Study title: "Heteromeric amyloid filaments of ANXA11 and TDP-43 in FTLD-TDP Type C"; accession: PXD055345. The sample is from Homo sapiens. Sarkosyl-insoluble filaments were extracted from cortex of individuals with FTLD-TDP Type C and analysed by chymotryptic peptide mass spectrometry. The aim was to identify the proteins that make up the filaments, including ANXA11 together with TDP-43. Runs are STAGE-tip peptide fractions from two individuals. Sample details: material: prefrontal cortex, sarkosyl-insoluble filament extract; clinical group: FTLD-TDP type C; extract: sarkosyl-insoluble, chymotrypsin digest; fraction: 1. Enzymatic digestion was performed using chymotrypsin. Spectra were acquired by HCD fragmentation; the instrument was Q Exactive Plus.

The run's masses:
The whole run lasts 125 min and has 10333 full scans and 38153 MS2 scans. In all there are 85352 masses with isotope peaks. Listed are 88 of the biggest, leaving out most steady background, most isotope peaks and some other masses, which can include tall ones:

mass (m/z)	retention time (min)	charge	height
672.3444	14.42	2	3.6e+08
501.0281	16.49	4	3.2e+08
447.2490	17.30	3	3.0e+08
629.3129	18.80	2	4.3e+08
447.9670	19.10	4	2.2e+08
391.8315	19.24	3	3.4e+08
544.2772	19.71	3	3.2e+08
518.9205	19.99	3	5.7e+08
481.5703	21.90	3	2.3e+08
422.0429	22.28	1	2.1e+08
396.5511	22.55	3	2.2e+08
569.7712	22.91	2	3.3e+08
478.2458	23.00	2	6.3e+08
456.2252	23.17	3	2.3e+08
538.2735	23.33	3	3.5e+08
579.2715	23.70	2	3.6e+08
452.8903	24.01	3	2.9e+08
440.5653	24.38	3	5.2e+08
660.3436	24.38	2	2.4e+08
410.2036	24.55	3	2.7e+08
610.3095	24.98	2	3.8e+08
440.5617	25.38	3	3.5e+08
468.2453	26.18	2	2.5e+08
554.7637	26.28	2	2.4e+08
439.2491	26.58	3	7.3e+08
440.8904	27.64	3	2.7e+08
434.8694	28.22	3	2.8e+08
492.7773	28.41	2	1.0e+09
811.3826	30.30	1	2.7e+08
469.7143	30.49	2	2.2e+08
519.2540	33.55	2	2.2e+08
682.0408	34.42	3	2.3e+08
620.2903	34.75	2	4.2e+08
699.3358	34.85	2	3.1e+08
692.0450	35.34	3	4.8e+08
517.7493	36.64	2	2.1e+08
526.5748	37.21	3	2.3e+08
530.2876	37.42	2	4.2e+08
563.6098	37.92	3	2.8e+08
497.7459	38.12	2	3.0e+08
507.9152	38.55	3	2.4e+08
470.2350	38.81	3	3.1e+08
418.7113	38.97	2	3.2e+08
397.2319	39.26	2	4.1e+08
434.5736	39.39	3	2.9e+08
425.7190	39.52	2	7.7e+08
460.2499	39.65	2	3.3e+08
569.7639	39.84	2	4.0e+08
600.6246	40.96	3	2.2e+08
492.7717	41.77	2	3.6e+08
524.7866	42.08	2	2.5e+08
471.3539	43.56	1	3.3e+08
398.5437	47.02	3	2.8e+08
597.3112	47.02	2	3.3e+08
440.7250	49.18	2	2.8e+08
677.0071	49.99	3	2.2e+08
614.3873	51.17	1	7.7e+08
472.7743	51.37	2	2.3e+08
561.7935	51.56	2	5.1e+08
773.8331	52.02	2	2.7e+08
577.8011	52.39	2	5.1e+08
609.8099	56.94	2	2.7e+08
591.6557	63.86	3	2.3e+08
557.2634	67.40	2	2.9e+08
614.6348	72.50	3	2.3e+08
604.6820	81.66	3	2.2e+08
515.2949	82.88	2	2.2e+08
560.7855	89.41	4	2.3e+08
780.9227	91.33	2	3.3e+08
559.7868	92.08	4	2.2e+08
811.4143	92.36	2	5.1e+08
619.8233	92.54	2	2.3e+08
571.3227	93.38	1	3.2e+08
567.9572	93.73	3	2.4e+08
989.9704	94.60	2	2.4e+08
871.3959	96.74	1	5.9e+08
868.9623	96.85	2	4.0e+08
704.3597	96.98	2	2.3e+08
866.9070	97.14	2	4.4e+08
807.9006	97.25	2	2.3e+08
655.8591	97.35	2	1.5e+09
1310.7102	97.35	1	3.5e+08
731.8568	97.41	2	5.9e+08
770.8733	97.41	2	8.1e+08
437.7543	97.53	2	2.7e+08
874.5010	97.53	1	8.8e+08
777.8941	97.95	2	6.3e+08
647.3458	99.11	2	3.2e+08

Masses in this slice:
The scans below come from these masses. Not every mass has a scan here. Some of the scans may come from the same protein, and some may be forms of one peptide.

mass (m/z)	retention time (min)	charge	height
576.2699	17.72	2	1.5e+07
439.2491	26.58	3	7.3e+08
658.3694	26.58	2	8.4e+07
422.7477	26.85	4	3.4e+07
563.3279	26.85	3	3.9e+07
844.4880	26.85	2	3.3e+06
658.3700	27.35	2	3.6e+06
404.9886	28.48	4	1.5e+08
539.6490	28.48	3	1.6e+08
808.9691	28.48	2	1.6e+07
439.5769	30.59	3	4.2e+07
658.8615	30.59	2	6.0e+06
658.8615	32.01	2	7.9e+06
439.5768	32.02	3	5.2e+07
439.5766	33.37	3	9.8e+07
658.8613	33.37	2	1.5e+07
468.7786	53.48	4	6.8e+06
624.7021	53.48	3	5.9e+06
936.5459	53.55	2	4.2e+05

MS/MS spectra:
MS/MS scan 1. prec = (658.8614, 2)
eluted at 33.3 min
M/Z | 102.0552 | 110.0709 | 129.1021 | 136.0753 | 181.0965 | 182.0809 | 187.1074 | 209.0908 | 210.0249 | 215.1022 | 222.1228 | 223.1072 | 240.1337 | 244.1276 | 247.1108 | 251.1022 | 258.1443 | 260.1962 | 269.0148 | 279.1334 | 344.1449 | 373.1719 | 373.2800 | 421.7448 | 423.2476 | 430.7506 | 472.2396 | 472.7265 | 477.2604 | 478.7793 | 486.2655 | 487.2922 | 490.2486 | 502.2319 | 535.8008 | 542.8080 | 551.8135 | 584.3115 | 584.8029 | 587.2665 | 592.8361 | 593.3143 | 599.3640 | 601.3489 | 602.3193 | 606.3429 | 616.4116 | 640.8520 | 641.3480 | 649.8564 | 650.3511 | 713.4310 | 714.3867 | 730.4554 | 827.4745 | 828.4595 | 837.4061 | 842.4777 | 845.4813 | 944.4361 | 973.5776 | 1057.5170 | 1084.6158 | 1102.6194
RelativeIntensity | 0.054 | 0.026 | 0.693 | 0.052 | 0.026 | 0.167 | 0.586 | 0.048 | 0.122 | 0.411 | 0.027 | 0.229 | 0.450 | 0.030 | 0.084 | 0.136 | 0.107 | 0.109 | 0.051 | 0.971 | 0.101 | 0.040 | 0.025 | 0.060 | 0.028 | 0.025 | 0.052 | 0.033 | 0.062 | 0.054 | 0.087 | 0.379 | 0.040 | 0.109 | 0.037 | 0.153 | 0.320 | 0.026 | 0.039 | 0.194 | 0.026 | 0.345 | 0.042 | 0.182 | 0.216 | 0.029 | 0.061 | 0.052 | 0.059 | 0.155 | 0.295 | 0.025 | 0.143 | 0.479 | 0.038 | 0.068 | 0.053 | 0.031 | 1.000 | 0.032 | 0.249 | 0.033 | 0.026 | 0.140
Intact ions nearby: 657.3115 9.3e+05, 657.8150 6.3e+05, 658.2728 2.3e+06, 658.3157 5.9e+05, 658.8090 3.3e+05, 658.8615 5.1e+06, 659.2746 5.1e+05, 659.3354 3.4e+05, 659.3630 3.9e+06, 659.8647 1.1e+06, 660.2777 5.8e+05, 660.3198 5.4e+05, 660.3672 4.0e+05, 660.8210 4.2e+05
Interpretation: DVEKN(+0.98)NSRIKL (99%)
Source protein: Histone H1.4 (H1-4, P10412) (or a close relative)
Explained peaks:
* 102.0552 = Imm-E
* 187.1074 = a2
* 215.1022 = b2
* 240.1337 = internal-EK-H2O
* 244.1276 = internal-KN(+0.98)
* 258.1443 = internal-EK
* 260.1962 = y2
* 344.1449 = b3
* 373.1719 = internal-EKN(+0.98)
* 373.2800 = y3
* 423.2476 = y7(2+)
* 472.2396 = b4
* 472.7265 = b8(2+)
* 478.7793 = y8-NH3(2+)
* 487.2922 = y8(2+)
* 542.8080 = y9-H2O(2+)
* 551.8135 = y9(2+)
* 584.3115 = b10-H2O(2+)
* 584.8029 = b10-NH3(2+)
* 587.2665 = b5
* 592.8361 = y10-NH3(2+)
* 593.3143 = b10(2+)
* 601.3489 = y10(2+)
* 616.4116 = y5
* 649.8564 = precursor-H2O(2+)
* 650.3511 = precursor-NH3(2+)
* 713.4310 = y6-NH3
* 730.4554 = y6
* 827.4745 = y7-H2O
* 828.4595 = y7-NH3
* 845.4813 = y7
* 944.4361 = b8
* 973.5776 = y8
* 1057.5170 = b9
* 1084.6158 = y9-H2O
* 1102.6194 = y9

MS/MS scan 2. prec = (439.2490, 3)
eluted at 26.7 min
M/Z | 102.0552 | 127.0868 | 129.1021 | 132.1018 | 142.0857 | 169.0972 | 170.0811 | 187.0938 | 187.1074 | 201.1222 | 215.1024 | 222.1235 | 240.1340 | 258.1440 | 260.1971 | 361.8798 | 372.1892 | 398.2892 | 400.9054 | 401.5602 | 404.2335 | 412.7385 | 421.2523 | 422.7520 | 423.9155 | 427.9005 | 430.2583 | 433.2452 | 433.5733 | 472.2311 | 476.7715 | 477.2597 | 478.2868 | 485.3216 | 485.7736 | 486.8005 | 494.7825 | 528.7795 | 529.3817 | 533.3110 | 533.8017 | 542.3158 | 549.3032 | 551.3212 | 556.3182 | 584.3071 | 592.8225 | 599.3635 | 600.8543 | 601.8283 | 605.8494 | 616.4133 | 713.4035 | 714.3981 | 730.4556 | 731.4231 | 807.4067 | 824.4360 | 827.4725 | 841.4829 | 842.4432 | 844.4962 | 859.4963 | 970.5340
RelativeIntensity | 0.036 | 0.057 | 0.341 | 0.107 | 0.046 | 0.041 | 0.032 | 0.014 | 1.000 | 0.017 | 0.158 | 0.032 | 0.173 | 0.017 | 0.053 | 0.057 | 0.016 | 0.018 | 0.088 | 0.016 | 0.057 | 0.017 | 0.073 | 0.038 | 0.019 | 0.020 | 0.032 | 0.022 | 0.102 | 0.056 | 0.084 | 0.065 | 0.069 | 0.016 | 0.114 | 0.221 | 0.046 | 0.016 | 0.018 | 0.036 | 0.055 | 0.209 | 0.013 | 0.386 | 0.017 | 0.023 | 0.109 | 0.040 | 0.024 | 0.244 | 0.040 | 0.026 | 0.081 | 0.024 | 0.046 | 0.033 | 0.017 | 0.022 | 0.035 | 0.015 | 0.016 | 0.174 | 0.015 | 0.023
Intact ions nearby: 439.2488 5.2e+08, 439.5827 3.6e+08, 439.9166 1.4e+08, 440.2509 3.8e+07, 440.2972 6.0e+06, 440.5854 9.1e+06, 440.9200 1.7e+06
Compared with scan 1, the neutral mass is about 0.98 Da lighter. Shared peaks include that scan's b2, y2, y5 and y6. Shifted by that mass, divided by the ion's charge: scan 1's b10(2+) to 592.8225, y7 to 844.4962, y7(2+) to 422.7520, y8(2+) to 486.8005, y9(2+) to 551.3212.
Interpretation: DVEKNNSRIKL (99%)
Source protein: Histone H1.4 (H1-4, P10412) (or a close relative)
Explained peaks:
* 102.0552 = Imm-E
* 132.1018 = y1
* 187.1074 = a2
* 215.1024 = b2
* 240.1340 = internal-EK-H2O
* 258.1440 = internal-EK
* 260.1971 = y2
* 372.1892 = internal-EKN
* 398.2892 = internal-RIK
* 400.9054 = y10(3+)
* 422.7520 = y7(2+)
* 433.2452 = precursor-H2O(3+)
* 433.5733 = precursor-NH3(3+)
* 478.2868 = y8-NH3(2+)
* 485.3216 = internal-SRIK
* 486.8005 = y8(2+)
* 528.7795 = b9(2+)
* 529.3817 = y4
* 542.3158 = y9-H2O(2+)
* 551.3212 = y9(2+)
* 584.3071 = b10-NH3(2+)
* 592.8225 = b10(2+)
* 600.8543 = y10(2+)
* 616.4133 = y5
* 730.4556 = y6
* 827.4725 = y7-NH3
* 844.4962 = y7

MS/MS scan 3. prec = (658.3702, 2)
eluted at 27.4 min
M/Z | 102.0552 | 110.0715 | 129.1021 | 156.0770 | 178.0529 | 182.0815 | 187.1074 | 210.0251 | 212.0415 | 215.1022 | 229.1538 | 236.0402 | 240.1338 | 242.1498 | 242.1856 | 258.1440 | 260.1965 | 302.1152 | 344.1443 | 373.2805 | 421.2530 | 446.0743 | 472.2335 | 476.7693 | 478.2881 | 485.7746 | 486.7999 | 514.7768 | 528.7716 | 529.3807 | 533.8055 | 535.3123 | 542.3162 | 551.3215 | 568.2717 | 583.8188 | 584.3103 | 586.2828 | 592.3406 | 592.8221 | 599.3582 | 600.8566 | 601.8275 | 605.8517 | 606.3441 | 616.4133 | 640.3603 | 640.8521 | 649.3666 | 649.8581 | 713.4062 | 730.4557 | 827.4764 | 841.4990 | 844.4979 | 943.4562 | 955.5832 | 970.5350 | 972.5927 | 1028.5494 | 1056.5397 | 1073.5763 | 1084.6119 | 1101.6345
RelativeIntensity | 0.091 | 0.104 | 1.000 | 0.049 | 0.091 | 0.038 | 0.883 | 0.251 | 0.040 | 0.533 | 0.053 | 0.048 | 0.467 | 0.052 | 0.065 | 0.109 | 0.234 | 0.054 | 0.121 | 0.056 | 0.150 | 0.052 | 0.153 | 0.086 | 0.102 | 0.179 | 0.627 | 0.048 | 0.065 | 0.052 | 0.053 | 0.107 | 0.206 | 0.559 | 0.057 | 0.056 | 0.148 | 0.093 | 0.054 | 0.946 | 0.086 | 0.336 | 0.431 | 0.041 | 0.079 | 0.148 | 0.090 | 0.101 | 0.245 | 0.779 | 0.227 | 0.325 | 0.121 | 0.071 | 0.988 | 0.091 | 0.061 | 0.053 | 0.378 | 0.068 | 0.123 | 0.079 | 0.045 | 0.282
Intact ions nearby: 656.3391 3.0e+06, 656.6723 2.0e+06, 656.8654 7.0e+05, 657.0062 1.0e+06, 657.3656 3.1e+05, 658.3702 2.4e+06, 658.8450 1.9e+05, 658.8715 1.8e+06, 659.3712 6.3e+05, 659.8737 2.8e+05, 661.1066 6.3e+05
The same neutral mass as scan 2, at another charge. Recurring here: that scan's y2, y4, y5, y6, y7, y8(2+), y9(2+) and y10(2+).
Interpretation: DVEKNNSRIKL (99%)
Source protein: Histone H1.4 (H1-4, P10412) (or a close relative)
Explained peaks:
* 102.0552 = Imm-E
* 187.1074 = a2
* 215.1022 = b2
* 240.1338 = internal-EK-H2O
* 242.1856 = y2-H2O
* 258.1440 = internal-EK
* 260.1965 = y2
* 344.1443 = b3
* 373.2805 = y3
* 478.2881 = y8-NH3(2+)
* 486.7999 = y8(2+)
* 528.7716 = b9(2+)
* 529.3807 = y4
* 542.3162 = y9-H2O(2+)
* 551.3215 = y9(2+)
* 568.2717 = b5-H2O
* 583.8188 = b10-H2O(2+)
* 584.3103 = b10-NH3(2+)
* 586.2828 = b5
* 592.3406 = y10-NH3(2+)
* 592.8221 = b10(2+)
* 600.8566 = y10(2+)
* 616.4133 = y5
* 649.3666 = precursor-H2O(2+)
* 649.8581 = precursor-NH3(2+)
* 730.4557 = y6
* 827.4764 = y7-NH3
* 844.4979 = y7
* 943.4562 = b8
* 972.5927 = y8
* 1028.5494 = a9
* 1056.5397 = b9
* 1084.6119 = y9-NH3
* 1101.6345 = y9

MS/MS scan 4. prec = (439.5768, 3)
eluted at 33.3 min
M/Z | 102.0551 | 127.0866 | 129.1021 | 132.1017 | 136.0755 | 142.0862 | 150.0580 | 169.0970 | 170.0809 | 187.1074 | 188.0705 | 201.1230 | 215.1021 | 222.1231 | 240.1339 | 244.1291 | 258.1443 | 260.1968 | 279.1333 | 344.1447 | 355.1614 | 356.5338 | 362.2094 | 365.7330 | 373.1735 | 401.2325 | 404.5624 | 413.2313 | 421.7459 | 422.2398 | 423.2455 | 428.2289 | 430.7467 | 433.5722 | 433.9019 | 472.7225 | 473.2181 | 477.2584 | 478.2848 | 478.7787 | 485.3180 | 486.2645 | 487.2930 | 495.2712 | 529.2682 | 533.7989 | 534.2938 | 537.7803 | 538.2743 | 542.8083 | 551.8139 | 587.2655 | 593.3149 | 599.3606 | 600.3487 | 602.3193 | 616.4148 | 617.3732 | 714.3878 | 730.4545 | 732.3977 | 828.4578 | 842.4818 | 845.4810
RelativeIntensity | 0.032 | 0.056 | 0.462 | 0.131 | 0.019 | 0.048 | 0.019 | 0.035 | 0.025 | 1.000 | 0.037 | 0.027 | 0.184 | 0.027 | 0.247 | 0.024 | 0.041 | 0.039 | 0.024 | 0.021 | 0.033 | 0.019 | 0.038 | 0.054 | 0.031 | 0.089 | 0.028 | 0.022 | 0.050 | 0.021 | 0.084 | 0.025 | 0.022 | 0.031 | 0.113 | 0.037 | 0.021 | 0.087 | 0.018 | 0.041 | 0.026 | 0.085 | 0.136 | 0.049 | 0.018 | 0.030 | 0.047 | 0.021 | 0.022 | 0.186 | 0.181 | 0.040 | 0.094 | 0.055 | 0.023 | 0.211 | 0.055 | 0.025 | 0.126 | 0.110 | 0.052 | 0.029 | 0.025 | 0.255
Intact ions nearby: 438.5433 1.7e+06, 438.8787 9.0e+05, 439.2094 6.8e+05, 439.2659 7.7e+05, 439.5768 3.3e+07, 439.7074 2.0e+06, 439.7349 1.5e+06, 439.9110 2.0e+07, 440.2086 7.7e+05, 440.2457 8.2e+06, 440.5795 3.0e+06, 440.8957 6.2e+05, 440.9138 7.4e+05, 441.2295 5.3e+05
The same neutral mass as scan 1, in a different charge state and at about the same time. Shared peaks include scan 1's b10(2+), y2, y5, y6, y7, y7(2+), y8(2+) and y9(2+).
Interpretation: DVEKN(+0.98)NSRIKL (99%)
Source protein: Histone H1.4 (H1-4, P10412) (or a close relative)
Explained peaks:
* 102.0551 = Imm-E
* 132.1017 = y1
* 187.1074 = a2
* 215.1021 = b2
* 240.1339 = internal-EK-H2O
* 244.1291 = internal-KN(+0.98)
* 258.1443 = internal-EK
* 260.1968 = y2
* 344.1447 = b3
* 355.1614 = internal-EKN(+0.98)-H2O
* 365.7330 = y6(2+)
* 373.1735 = internal-EKN(+0.98)
* 401.2325 = y10(3+)
* 423.2455 = y7(2+)
* 433.5722 = precursor-H2O(3+)
* 433.9019 = precursor-NH3(3+)
* 472.7225 = b8(2+)
* 478.2848 = y8-H2O(2+)
* 478.7787 = y8-NH3(2+)
* 485.3180 = internal-SRIK
* 487.2930 = y8(2+)
* 529.2682 = b9(2+)
* 542.8083 = y9-H2O(2+)
* 551.8139 = y9(2+)
* 587.2655 = b5
* 593.3149 = b10(2+)
* 616.4148 = y5
* 730.4545 = y6
* 828.4578 = y7-NH3
* 845.4810 = y7

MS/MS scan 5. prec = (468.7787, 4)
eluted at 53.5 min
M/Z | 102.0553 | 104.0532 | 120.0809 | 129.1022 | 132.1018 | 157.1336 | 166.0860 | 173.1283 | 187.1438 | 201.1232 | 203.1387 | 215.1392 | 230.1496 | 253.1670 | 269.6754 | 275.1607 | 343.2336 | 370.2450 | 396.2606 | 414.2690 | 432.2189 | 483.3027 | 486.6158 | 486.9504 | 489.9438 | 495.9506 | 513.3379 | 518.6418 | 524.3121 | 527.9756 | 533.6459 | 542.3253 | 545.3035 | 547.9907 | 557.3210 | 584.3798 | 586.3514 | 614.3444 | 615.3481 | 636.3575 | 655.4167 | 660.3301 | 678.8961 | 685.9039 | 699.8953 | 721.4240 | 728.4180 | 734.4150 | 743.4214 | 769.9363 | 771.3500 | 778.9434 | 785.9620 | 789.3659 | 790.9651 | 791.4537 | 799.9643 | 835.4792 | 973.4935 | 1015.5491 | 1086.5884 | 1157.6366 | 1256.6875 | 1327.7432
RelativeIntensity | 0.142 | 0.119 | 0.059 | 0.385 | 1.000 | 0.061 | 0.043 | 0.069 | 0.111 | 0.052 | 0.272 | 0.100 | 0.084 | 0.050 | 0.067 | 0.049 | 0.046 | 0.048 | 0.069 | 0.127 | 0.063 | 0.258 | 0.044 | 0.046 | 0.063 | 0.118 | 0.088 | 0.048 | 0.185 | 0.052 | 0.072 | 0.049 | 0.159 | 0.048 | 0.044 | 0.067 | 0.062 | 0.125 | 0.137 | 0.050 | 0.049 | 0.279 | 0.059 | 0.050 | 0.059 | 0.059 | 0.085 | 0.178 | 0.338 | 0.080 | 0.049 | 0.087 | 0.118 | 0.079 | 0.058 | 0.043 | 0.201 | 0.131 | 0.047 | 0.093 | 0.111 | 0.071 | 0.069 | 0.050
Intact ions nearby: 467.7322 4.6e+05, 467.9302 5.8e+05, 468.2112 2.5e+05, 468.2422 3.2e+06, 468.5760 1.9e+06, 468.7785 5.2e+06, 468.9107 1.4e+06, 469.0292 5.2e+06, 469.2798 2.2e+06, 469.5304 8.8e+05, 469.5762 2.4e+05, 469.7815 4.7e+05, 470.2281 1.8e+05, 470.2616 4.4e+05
Interpretation: ITKAVAASKERSGVSLAAL (99%)
Source protein: Histone H1.4 (H1-4, P10412) (or a close relative)
Explained peaks:
* 102.0553 = Imm-E
* 132.1018 = y1
* 173.1283 = internal-SL-CO
* 187.1438 = a2
* 201.1232 = internal-SL
* 203.1387 = y2
* 215.1392 = b2
* 230.1496 = internal-TK
* 343.2336 = b3
* 370.2450 = internal-KAVA
* 396.2606 = b4-H2O
* 414.2690 = b4
* 486.9504 = y15(3+)
* 495.9506 = b15(3+)
* 513.3379 = b5
* 533.6459 = b16(3+)
* 557.3210 = b17(3+)
* 584.3798 = b6
* 636.3575 = y13-NH3(2+)
* 655.4167 = b7
* 734.4150 = b15-H2O(2+)
* 743.4214 = b15(2+)
* 790.9651 = b16-H2O(2+)
* 791.4537 = b16-NH3(2+)
* 799.9643 = b16(2+)
* 835.4792 = b17(2+)

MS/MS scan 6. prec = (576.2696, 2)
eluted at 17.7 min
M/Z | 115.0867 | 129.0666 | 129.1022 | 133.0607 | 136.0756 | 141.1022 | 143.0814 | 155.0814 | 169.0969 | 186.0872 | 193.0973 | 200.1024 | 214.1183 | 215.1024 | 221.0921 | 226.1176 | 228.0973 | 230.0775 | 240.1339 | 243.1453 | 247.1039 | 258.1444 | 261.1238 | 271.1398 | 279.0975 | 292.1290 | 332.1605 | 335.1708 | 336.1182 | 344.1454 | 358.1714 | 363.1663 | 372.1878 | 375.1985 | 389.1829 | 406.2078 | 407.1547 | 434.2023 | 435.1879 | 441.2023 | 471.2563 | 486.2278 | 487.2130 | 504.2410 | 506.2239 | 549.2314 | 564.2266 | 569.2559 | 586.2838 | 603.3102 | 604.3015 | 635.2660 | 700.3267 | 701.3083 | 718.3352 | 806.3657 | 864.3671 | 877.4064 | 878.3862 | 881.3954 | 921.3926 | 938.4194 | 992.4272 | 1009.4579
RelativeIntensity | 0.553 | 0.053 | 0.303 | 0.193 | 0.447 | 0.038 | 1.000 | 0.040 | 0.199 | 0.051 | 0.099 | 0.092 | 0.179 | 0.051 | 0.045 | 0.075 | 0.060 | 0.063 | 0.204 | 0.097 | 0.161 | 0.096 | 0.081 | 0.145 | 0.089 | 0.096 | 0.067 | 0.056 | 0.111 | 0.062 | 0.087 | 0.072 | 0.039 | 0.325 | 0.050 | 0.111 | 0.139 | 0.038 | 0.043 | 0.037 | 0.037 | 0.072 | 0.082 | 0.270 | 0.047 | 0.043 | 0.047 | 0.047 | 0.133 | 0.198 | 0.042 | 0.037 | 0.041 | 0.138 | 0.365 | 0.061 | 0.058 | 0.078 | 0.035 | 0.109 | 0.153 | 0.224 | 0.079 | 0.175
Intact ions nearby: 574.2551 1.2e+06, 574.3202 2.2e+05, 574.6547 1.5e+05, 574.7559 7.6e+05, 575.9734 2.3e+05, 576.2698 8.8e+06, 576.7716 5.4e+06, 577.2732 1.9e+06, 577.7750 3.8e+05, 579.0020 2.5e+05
Interpretation: AAAGYDVEKNN (99%)
Source protein: Histone H1.4 (H1-4, P10412) (or a close relative)
Explained peaks:
* 115.0867 = a2
* 129.0666 = internal-AG
* 133.0607 = y1
* 136.0756 = Imm-Y
* 143.0814 = b2
* 193.0973 = internal-GY-CO
* 200.1024 = internal-AAG
* 214.1183 = b3
* 215.1024 = internal-DV
* 221.0921 = internal-GY
* 230.0775 = y2-NH3
* 240.1339 = internal-EK-H2O
* 243.1453 = a4
* 247.1039 = y2
* 258.1444 = internal-EK
* 271.1398 = b4
* 279.0975 = internal-YD
* 292.1290 = internal-AGY
* 336.1182 = internal-GYD
* 344.1454 = internal-DVE
* 358.1714 = y3-NH3
* 363.1663 = internal-AAGY
* 372.1878 = internal-EKN
* 375.1985 = y3
* 406.2078 = a5
* 407.1547 = internal-AGYD
* 434.2023 = b5
* 435.1879 = internal-GYDV
* 441.2023 = y7(2+)
* 471.2563 = internal-VEKN
* 486.2278 = y4-H2O
* 487.2130 = y4-NH3
* 504.2410 = y4
* 549.2314 = b6
* 586.2838 = y5-NH3
* 603.3102 = y5
* 700.3267 = y6-H2O
* 701.3083 = y6-NH3
* 718.3352 = y6
* 864.3671 = y7-NH3
* 881.3954 = y7
* 921.3926 = y8-NH3
* 938.4194 = y8
* 992.4272 = y9-NH3
* 1009.4579 = y9

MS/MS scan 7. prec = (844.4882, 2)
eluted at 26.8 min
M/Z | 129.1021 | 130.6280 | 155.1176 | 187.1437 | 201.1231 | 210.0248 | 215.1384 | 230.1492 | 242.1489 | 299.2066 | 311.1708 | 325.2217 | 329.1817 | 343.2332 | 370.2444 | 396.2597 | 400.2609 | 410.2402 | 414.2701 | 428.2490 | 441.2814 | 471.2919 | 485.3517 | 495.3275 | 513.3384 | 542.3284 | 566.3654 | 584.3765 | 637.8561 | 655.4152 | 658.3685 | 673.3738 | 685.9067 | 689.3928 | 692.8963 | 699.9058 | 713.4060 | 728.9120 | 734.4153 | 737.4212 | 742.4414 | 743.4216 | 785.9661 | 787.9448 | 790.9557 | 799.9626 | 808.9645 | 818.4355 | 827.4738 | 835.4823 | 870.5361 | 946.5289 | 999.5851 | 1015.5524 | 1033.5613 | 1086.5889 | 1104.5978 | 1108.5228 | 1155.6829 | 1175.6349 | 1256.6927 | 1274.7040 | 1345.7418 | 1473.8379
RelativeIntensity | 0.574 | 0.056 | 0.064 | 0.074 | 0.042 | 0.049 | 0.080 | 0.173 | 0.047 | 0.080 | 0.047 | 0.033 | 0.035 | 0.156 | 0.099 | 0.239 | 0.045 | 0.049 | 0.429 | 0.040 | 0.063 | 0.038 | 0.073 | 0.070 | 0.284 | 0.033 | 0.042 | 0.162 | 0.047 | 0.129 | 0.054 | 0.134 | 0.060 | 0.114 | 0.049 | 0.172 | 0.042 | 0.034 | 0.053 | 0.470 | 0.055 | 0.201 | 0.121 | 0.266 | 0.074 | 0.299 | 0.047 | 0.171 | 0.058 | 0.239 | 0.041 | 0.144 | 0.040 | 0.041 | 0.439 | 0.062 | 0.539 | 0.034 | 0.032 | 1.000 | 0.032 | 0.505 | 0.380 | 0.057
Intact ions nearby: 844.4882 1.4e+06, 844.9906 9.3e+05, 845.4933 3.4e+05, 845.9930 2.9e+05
Compared with scan 5, the neutral mass is about 184.12 Da lighter. Recurring here: scan 5's b2, b3, b4, b5, b6, b7, b15(2+) and b16(2+).
Interpretation: ITKAVAASKERSGVSLA (99%)
Source protein: Histone H1.4 (H1-4, P10412) (or a close relative)
Explained peaks:
* 187.1437 = a2
* 201.1231 = internal-SL
* 215.1384 = b2
* 230.1492 = internal-TK
* 242.1489 = internal-AVA
* 299.2066 = internal-KAV
* 325.2217 = b3-H2O
* 329.1817 = internal-VAAS
* 343.2332 = b3
* 370.2444 = internal-KAVA
* 396.2597 = b4-H2O
* 414.2701 = b4
* 428.2490 = y5-H2O
* 495.3275 = b5-H2O
* 513.3384 = b5
* 566.3654 = b6-H2O
* 584.3765 = b6
* 637.8561 = y13(2+)
* 655.4152 = b7
* 673.3738 = y14(2+)
* 689.3928 = y7
* 699.9058 = b14(2+)
* 728.9120 = y15-NH3(2+)
* 734.4153 = b15-H2O(2+)
* 737.4212 = y15(2+)
* 742.4414 = b8
* 743.4216 = b15(2+)
* 787.9448 = y16(2+)
* 790.9557 = b16-H2O(2+)
* 799.9626 = b16(2+)
* 818.4355 = y8
* 835.4823 = precursor-H2O(2+)
* 870.5361 = b9
* 946.5289 = y9
* 999.5851 = b10
* 1015.5524 = y10-H2O
* 1033.5613 = y10
* 1086.5889 = y11-H2O
* 1104.5978 = y11
* 1155.6829 = b11
* 1175.6349 = y12
* 1256.6927 = y13-H2O
* 1274.7040 = y13
* 1345.7418 = y14
* 1473.8379 = y15

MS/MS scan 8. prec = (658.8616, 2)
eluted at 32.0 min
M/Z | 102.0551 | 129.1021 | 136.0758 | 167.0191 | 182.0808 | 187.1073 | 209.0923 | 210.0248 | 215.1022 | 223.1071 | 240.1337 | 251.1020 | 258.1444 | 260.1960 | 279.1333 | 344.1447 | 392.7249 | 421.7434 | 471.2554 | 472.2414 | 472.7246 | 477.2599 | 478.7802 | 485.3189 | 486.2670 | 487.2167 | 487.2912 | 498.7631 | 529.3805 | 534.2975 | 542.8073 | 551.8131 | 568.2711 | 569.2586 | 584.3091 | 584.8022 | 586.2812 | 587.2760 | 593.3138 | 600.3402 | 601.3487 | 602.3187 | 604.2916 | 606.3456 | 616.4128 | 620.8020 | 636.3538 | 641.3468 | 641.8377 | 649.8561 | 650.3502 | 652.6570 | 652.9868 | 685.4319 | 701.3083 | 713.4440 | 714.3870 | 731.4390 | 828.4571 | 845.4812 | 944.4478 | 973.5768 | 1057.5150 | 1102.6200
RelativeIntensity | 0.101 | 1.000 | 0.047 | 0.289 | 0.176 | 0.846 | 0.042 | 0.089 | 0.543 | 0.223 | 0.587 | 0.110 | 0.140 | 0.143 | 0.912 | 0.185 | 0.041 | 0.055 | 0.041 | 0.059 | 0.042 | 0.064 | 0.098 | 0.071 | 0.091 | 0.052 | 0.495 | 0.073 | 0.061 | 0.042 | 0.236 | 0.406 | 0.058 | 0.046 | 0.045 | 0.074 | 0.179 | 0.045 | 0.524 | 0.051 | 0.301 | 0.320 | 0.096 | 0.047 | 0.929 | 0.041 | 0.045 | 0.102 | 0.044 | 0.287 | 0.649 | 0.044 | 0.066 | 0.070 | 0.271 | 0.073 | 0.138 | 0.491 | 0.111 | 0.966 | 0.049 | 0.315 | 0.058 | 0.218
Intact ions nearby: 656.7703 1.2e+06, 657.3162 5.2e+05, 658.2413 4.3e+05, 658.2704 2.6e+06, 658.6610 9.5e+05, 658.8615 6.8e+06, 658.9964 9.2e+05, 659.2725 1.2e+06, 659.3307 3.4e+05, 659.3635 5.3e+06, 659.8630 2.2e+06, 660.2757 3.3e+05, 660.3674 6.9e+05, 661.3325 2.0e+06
The same neutral mass as scan 4, in a different charge state. A modification may sit on another residue here, which would move the fragments between the two sites. Recurring here: scan 4's b3, b8(2+), b10(2+), y2, y5, y7, y8(2+) and y9(2+).
Interpretation: DVEKNN(+0.98)SRIKL (99%)
Source protein: Histone H1.4 (H1-4, P10412) (or a close relative)
Explained peaks:
* 102.0551 = Imm-E
* 187.1073 = a2
* 215.1022 = b2
* 240.1337 = internal-EK-H2O
* 258.1444 = internal-EK
* 260.1960 = y2
* 344.1447 = b3
* 471.2554 = internal-VEKN
* 472.2414 = b4
* 472.7246 = b8(2+)
* 478.7802 = y8-NH3(2+)
* 485.3189 = internal-SRIK
* 487.2167 = internal-EKNN(+0.98)
* 487.2912 = y8(2+)
* 529.3805 = y4
* 542.8073 = y9-H2O(2+)
* 551.8131 = y9(2+)
* 568.2711 = b5-H2O
* 569.2586 = b5-NH3
* 584.3091 = b10-H2O(2+)
* 584.8022 = b10-NH3(2+)
* 586.2812 = b5
* 593.3138 = b10(2+)
* 601.3487 = y10(2+)
* 616.4128 = y5
* 649.8561 = precursor-H2O(2+)
* 650.3502 = precursor-NH3(2+)
* 701.3083 = b6
* 731.4390 = y6
* 828.4571 = y7-NH3
* 845.4812 = y7
* 944.4478 = b8
* 973.5768 = y8
* 1057.5150 = b9
* 1102.6200 = y9

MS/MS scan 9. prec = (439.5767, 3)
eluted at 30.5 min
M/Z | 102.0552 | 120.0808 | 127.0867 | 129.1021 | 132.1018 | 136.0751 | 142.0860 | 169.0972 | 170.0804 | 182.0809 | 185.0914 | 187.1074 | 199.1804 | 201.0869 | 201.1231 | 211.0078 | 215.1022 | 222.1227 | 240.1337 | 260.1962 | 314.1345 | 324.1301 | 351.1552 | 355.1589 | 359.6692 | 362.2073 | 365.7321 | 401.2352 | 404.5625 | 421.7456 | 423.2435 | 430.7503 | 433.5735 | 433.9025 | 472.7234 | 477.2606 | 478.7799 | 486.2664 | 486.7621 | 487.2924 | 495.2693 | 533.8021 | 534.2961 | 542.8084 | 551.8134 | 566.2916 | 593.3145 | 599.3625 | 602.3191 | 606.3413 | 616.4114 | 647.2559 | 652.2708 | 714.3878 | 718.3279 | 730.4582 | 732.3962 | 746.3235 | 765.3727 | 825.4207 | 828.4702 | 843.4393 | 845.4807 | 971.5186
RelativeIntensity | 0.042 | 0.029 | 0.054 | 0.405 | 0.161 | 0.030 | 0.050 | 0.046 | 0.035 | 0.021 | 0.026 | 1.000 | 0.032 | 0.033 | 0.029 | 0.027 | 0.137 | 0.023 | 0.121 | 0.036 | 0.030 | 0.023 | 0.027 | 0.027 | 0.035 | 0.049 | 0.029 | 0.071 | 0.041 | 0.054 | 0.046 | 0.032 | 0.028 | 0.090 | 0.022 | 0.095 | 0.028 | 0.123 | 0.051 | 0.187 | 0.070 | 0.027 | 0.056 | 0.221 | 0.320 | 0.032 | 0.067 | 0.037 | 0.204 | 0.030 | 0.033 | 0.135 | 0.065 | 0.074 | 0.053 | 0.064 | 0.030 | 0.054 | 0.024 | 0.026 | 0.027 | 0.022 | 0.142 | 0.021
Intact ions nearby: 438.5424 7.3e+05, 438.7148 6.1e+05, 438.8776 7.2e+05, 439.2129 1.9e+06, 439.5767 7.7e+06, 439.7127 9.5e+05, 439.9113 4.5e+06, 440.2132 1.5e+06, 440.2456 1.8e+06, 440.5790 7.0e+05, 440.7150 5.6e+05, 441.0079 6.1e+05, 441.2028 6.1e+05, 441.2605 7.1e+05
The same neutral mass as scan 1, in a different charge state, but 3 min earlier. Recurring here: scan 1's b10(2+), y2, y5, y6, y7, y7(2+), y8(2+) and y9(2+).
Interpretation: DVEKN(+0.98)NSRIKL (99%)
Source protein: Histone H1.4 (H1-4, P10412) (or a close relative)
Explained peaks:
* 102.0552 = Imm-E
* 132.1018 = y1
* 187.1074 = a2
* 215.1022 = b2
* 260.1962 = y2
* 351.1552 = b6(2+)
* 365.7321 = y6(2+)
* 401.2352 = y10(3+)
* 423.2435 = y7(2+)
* 433.5735 = precursor-H2O(3+)
* 433.9025 = precursor-NH3(3+)
* 472.7234 = b8(2+)
* 478.7799 = y8-NH3(2+)
* 487.2924 = y8(2+)
* 542.8084 = y9-H2O(2+)
* 551.8134 = y9(2+)
* 593.3145 = b10(2+)
* 616.4114 = y5
* 730.4582 = y6
* 845.4807 = y7

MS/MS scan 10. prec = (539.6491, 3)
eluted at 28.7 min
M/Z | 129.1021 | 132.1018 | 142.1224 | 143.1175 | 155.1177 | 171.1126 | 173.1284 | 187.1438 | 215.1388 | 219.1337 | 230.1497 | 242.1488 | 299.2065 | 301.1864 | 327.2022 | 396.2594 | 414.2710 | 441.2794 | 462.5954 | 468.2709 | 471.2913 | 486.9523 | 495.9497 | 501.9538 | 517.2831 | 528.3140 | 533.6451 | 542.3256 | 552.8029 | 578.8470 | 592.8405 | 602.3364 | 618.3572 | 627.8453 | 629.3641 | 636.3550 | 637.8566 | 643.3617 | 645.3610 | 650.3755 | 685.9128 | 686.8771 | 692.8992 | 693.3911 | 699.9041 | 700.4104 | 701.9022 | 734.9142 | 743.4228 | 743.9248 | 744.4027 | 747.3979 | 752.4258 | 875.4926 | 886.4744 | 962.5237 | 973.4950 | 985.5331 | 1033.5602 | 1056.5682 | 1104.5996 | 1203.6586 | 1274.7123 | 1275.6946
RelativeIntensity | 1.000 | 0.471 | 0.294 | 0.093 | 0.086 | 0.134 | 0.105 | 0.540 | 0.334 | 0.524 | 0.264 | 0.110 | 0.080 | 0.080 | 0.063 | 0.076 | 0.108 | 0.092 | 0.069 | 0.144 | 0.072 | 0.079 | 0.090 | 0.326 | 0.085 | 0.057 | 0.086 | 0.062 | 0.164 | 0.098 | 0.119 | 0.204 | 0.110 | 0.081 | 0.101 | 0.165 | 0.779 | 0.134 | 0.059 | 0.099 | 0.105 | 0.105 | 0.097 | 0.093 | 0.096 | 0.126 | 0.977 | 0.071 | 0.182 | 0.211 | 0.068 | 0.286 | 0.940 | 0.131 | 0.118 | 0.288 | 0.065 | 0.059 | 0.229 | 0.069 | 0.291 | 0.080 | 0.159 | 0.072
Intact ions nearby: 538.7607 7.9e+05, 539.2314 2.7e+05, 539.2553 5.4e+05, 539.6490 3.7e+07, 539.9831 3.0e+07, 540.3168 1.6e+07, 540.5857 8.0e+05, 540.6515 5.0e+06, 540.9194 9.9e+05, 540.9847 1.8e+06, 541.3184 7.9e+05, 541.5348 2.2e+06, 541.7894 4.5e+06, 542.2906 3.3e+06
Compared with scan 7, this peptide measures about 71.04 Da lighter. Recurring here: that scan's b2, b4, b14(2+) and b15(2+). Moved by the same mass: scan 7's y7 to 618.3572 (y6 here), y8 to 747.3979 (y7 here), y9 to 875.4926 (y8 here), y10 to 962.5237 (y9 here), y11 to 1033.5602 (y10 here).
Interpretation: ITKAVAASKERSGVSL (99%)
Source protein: Histone H1.4 (H1-4, P10412) (or a close relative)
Explained peaks:
* 132.1018 = y1
* 143.1175 = internal-AV-CO
* 171.1126 = internal-AV
* 187.1438 = a2
* 215.1388 = b2
* 219.1337 = y2
* 230.1497 = internal-TK
* 242.1488 = internal-AVA
* 299.2065 = internal-KAV
* 301.1864 = internal-TKA
* 396.2594 = b4-H2O
* 414.2710 = b4
* 468.2709 = y14(3+)
* 501.9538 = y15(3+)
* 517.2831 = y10(2+)
* 533.6451 = precursor-H2O(3+)
* 552.8029 = y11(2+)
* 602.3364 = y12(2+)
* 618.3572 = y6
* 637.8566 = y13(2+)
* 650.3755 = b13(2+)
* 692.8992 = y14-H2O(2+)
* 693.3911 = y14-NH3(2+)
* 699.9041 = b14(2+)
* 700.4104 = b14(2+)+i
* 701.9022 = y14(2+)
* 734.9142 = b15-NH3(2+)
* 743.4228 = b15(2+)
* 743.9248 = b15(2+)+i
* 747.3979 = y7
* 752.4258 = y15(2+)
* 875.4926 = y8
* 962.5237 = y9
* 1033.5602 = y10
* 1104.5996 = y11
* 1203.6586 = y12
* 1274.7123 = y13

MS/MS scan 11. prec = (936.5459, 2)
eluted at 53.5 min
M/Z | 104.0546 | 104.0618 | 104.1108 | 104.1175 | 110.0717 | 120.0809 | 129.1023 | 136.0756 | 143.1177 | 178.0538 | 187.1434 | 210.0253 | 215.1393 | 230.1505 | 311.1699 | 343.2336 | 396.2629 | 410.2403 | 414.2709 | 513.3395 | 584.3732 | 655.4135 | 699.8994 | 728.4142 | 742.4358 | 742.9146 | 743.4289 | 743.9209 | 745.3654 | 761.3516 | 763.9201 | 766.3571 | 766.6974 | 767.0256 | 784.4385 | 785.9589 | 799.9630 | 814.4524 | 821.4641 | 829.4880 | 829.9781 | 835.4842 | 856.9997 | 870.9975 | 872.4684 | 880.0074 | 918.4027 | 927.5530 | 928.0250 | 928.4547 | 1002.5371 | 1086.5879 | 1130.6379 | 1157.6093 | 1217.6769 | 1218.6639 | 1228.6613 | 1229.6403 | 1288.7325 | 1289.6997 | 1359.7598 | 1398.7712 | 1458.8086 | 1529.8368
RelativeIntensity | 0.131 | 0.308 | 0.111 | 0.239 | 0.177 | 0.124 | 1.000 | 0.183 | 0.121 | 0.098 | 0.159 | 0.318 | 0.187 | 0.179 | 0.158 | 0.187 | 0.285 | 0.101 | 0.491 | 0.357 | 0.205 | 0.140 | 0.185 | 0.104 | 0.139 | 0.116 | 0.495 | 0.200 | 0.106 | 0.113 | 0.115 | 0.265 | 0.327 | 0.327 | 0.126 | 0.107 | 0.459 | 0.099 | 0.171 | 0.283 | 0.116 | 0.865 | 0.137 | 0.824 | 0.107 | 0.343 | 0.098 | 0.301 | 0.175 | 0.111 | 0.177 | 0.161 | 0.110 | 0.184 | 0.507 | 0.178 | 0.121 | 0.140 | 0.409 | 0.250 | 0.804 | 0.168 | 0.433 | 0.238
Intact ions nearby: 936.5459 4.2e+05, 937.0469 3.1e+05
Same neutral mass as scan 5, in a different charge state and at about the same time. Shared peaks include scan 5's b3, b4, b5, b6, b7, b15(2+), b16(2+) and b17(2+).
Interpretation: ITKAVAASKERSGVSLAAL (99%)
Source protein: Histone H1.4 (H1-4, P10412) (or a close relative)
Explained peaks:
* 187.1434 = a2
* 215.1393 = b2
* 230.1505 = internal-TK
* 343.2336 = b3
* 396.2629 = b4-H2O
* 414.2709 = b4
* 513.3395 = b5
* 584.3732 = b6
* 655.4135 = b7
* 699.8994 = b14(2+)
* 742.4358 = b8
* 743.4289 = b15(2+)
* 799.9630 = b16(2+)
* 829.4880 = y17(2+)
* 835.4842 = b17(2+)
* 870.9975 = b18(2+)
* 880.0074 = y18(2+)
* 927.5530 = precursor-H2O(2+)
* 928.0250 = precursor-NH3(2+)
* 1130.6379 = y11
* 1217.6769 = y12
* 1288.7325 = y13
* 1359.7598 = y14
* 1458.8086 = y15
* 1529.8368 = y16

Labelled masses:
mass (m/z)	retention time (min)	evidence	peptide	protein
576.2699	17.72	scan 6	AAAGYDVEKNN	H1-4 (or a close relative)
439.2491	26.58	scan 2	DVEKNNSRIKL	H1-4 (or a close relative)
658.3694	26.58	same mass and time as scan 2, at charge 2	DVEKNNSRIKL	H1-4 (or a close relative)
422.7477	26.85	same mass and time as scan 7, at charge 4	ITKAVAASKERSGVSLA	H1-4 (or a close relative)
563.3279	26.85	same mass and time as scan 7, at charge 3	ITKAVAASKERSGVSLA	H1-4 (or a close relative)
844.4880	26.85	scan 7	ITKAVAASKERSGVSLA	H1-4 (or a close relative)
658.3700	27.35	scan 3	DVEKNNSRIKL	H1-4 (or a close relative)
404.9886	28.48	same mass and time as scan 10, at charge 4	ITKAVAASKERSGVSL	H1-4 (or a close relative)
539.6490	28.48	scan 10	ITKAVAASKERSGVSL	H1-4 (or a close relative)
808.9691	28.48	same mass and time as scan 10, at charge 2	ITKAVAASKERSGVSL	H1-4 (or a close relative)
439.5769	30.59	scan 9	DVEKN(+0.98)NSRIKL	H1-4 (or a close relative)
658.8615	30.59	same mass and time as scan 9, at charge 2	DVEKN(+0.98)NSRIKL	H1-4 (or a close relative)
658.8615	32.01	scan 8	DVEKNN(+0.98)SRIKL	H1-4 (or a close relative)
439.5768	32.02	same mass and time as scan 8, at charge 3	DVEKNN(+0.98)SRIKL	H1-4 (or a close relative)
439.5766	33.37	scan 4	DVEKN(+0.98)NSRIKL	H1-4 (or a close relative)
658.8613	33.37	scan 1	DVEKN(+0.98)NSRIKL	H1-4 (or a close relative)
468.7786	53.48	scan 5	ITKAVAASKERSGVSLAAL	H1-4 (or a close relative)
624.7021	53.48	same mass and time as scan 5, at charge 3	ITKAVAASKERSGVSLAAL	H1-4 (or a close relative)
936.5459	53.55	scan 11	ITKAVAASKERSGVSLAAL	H1-4 (or a close relative)

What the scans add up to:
- Scans 1, 2, 3, 4, 5, 6, 7, 8, 9, 10 and 11: 5 peptides of Histone H1.4 (H1-4, P10412). These scans cover residues 44-62 and 67-82 of its 219 residues. Each could also come from a close relative.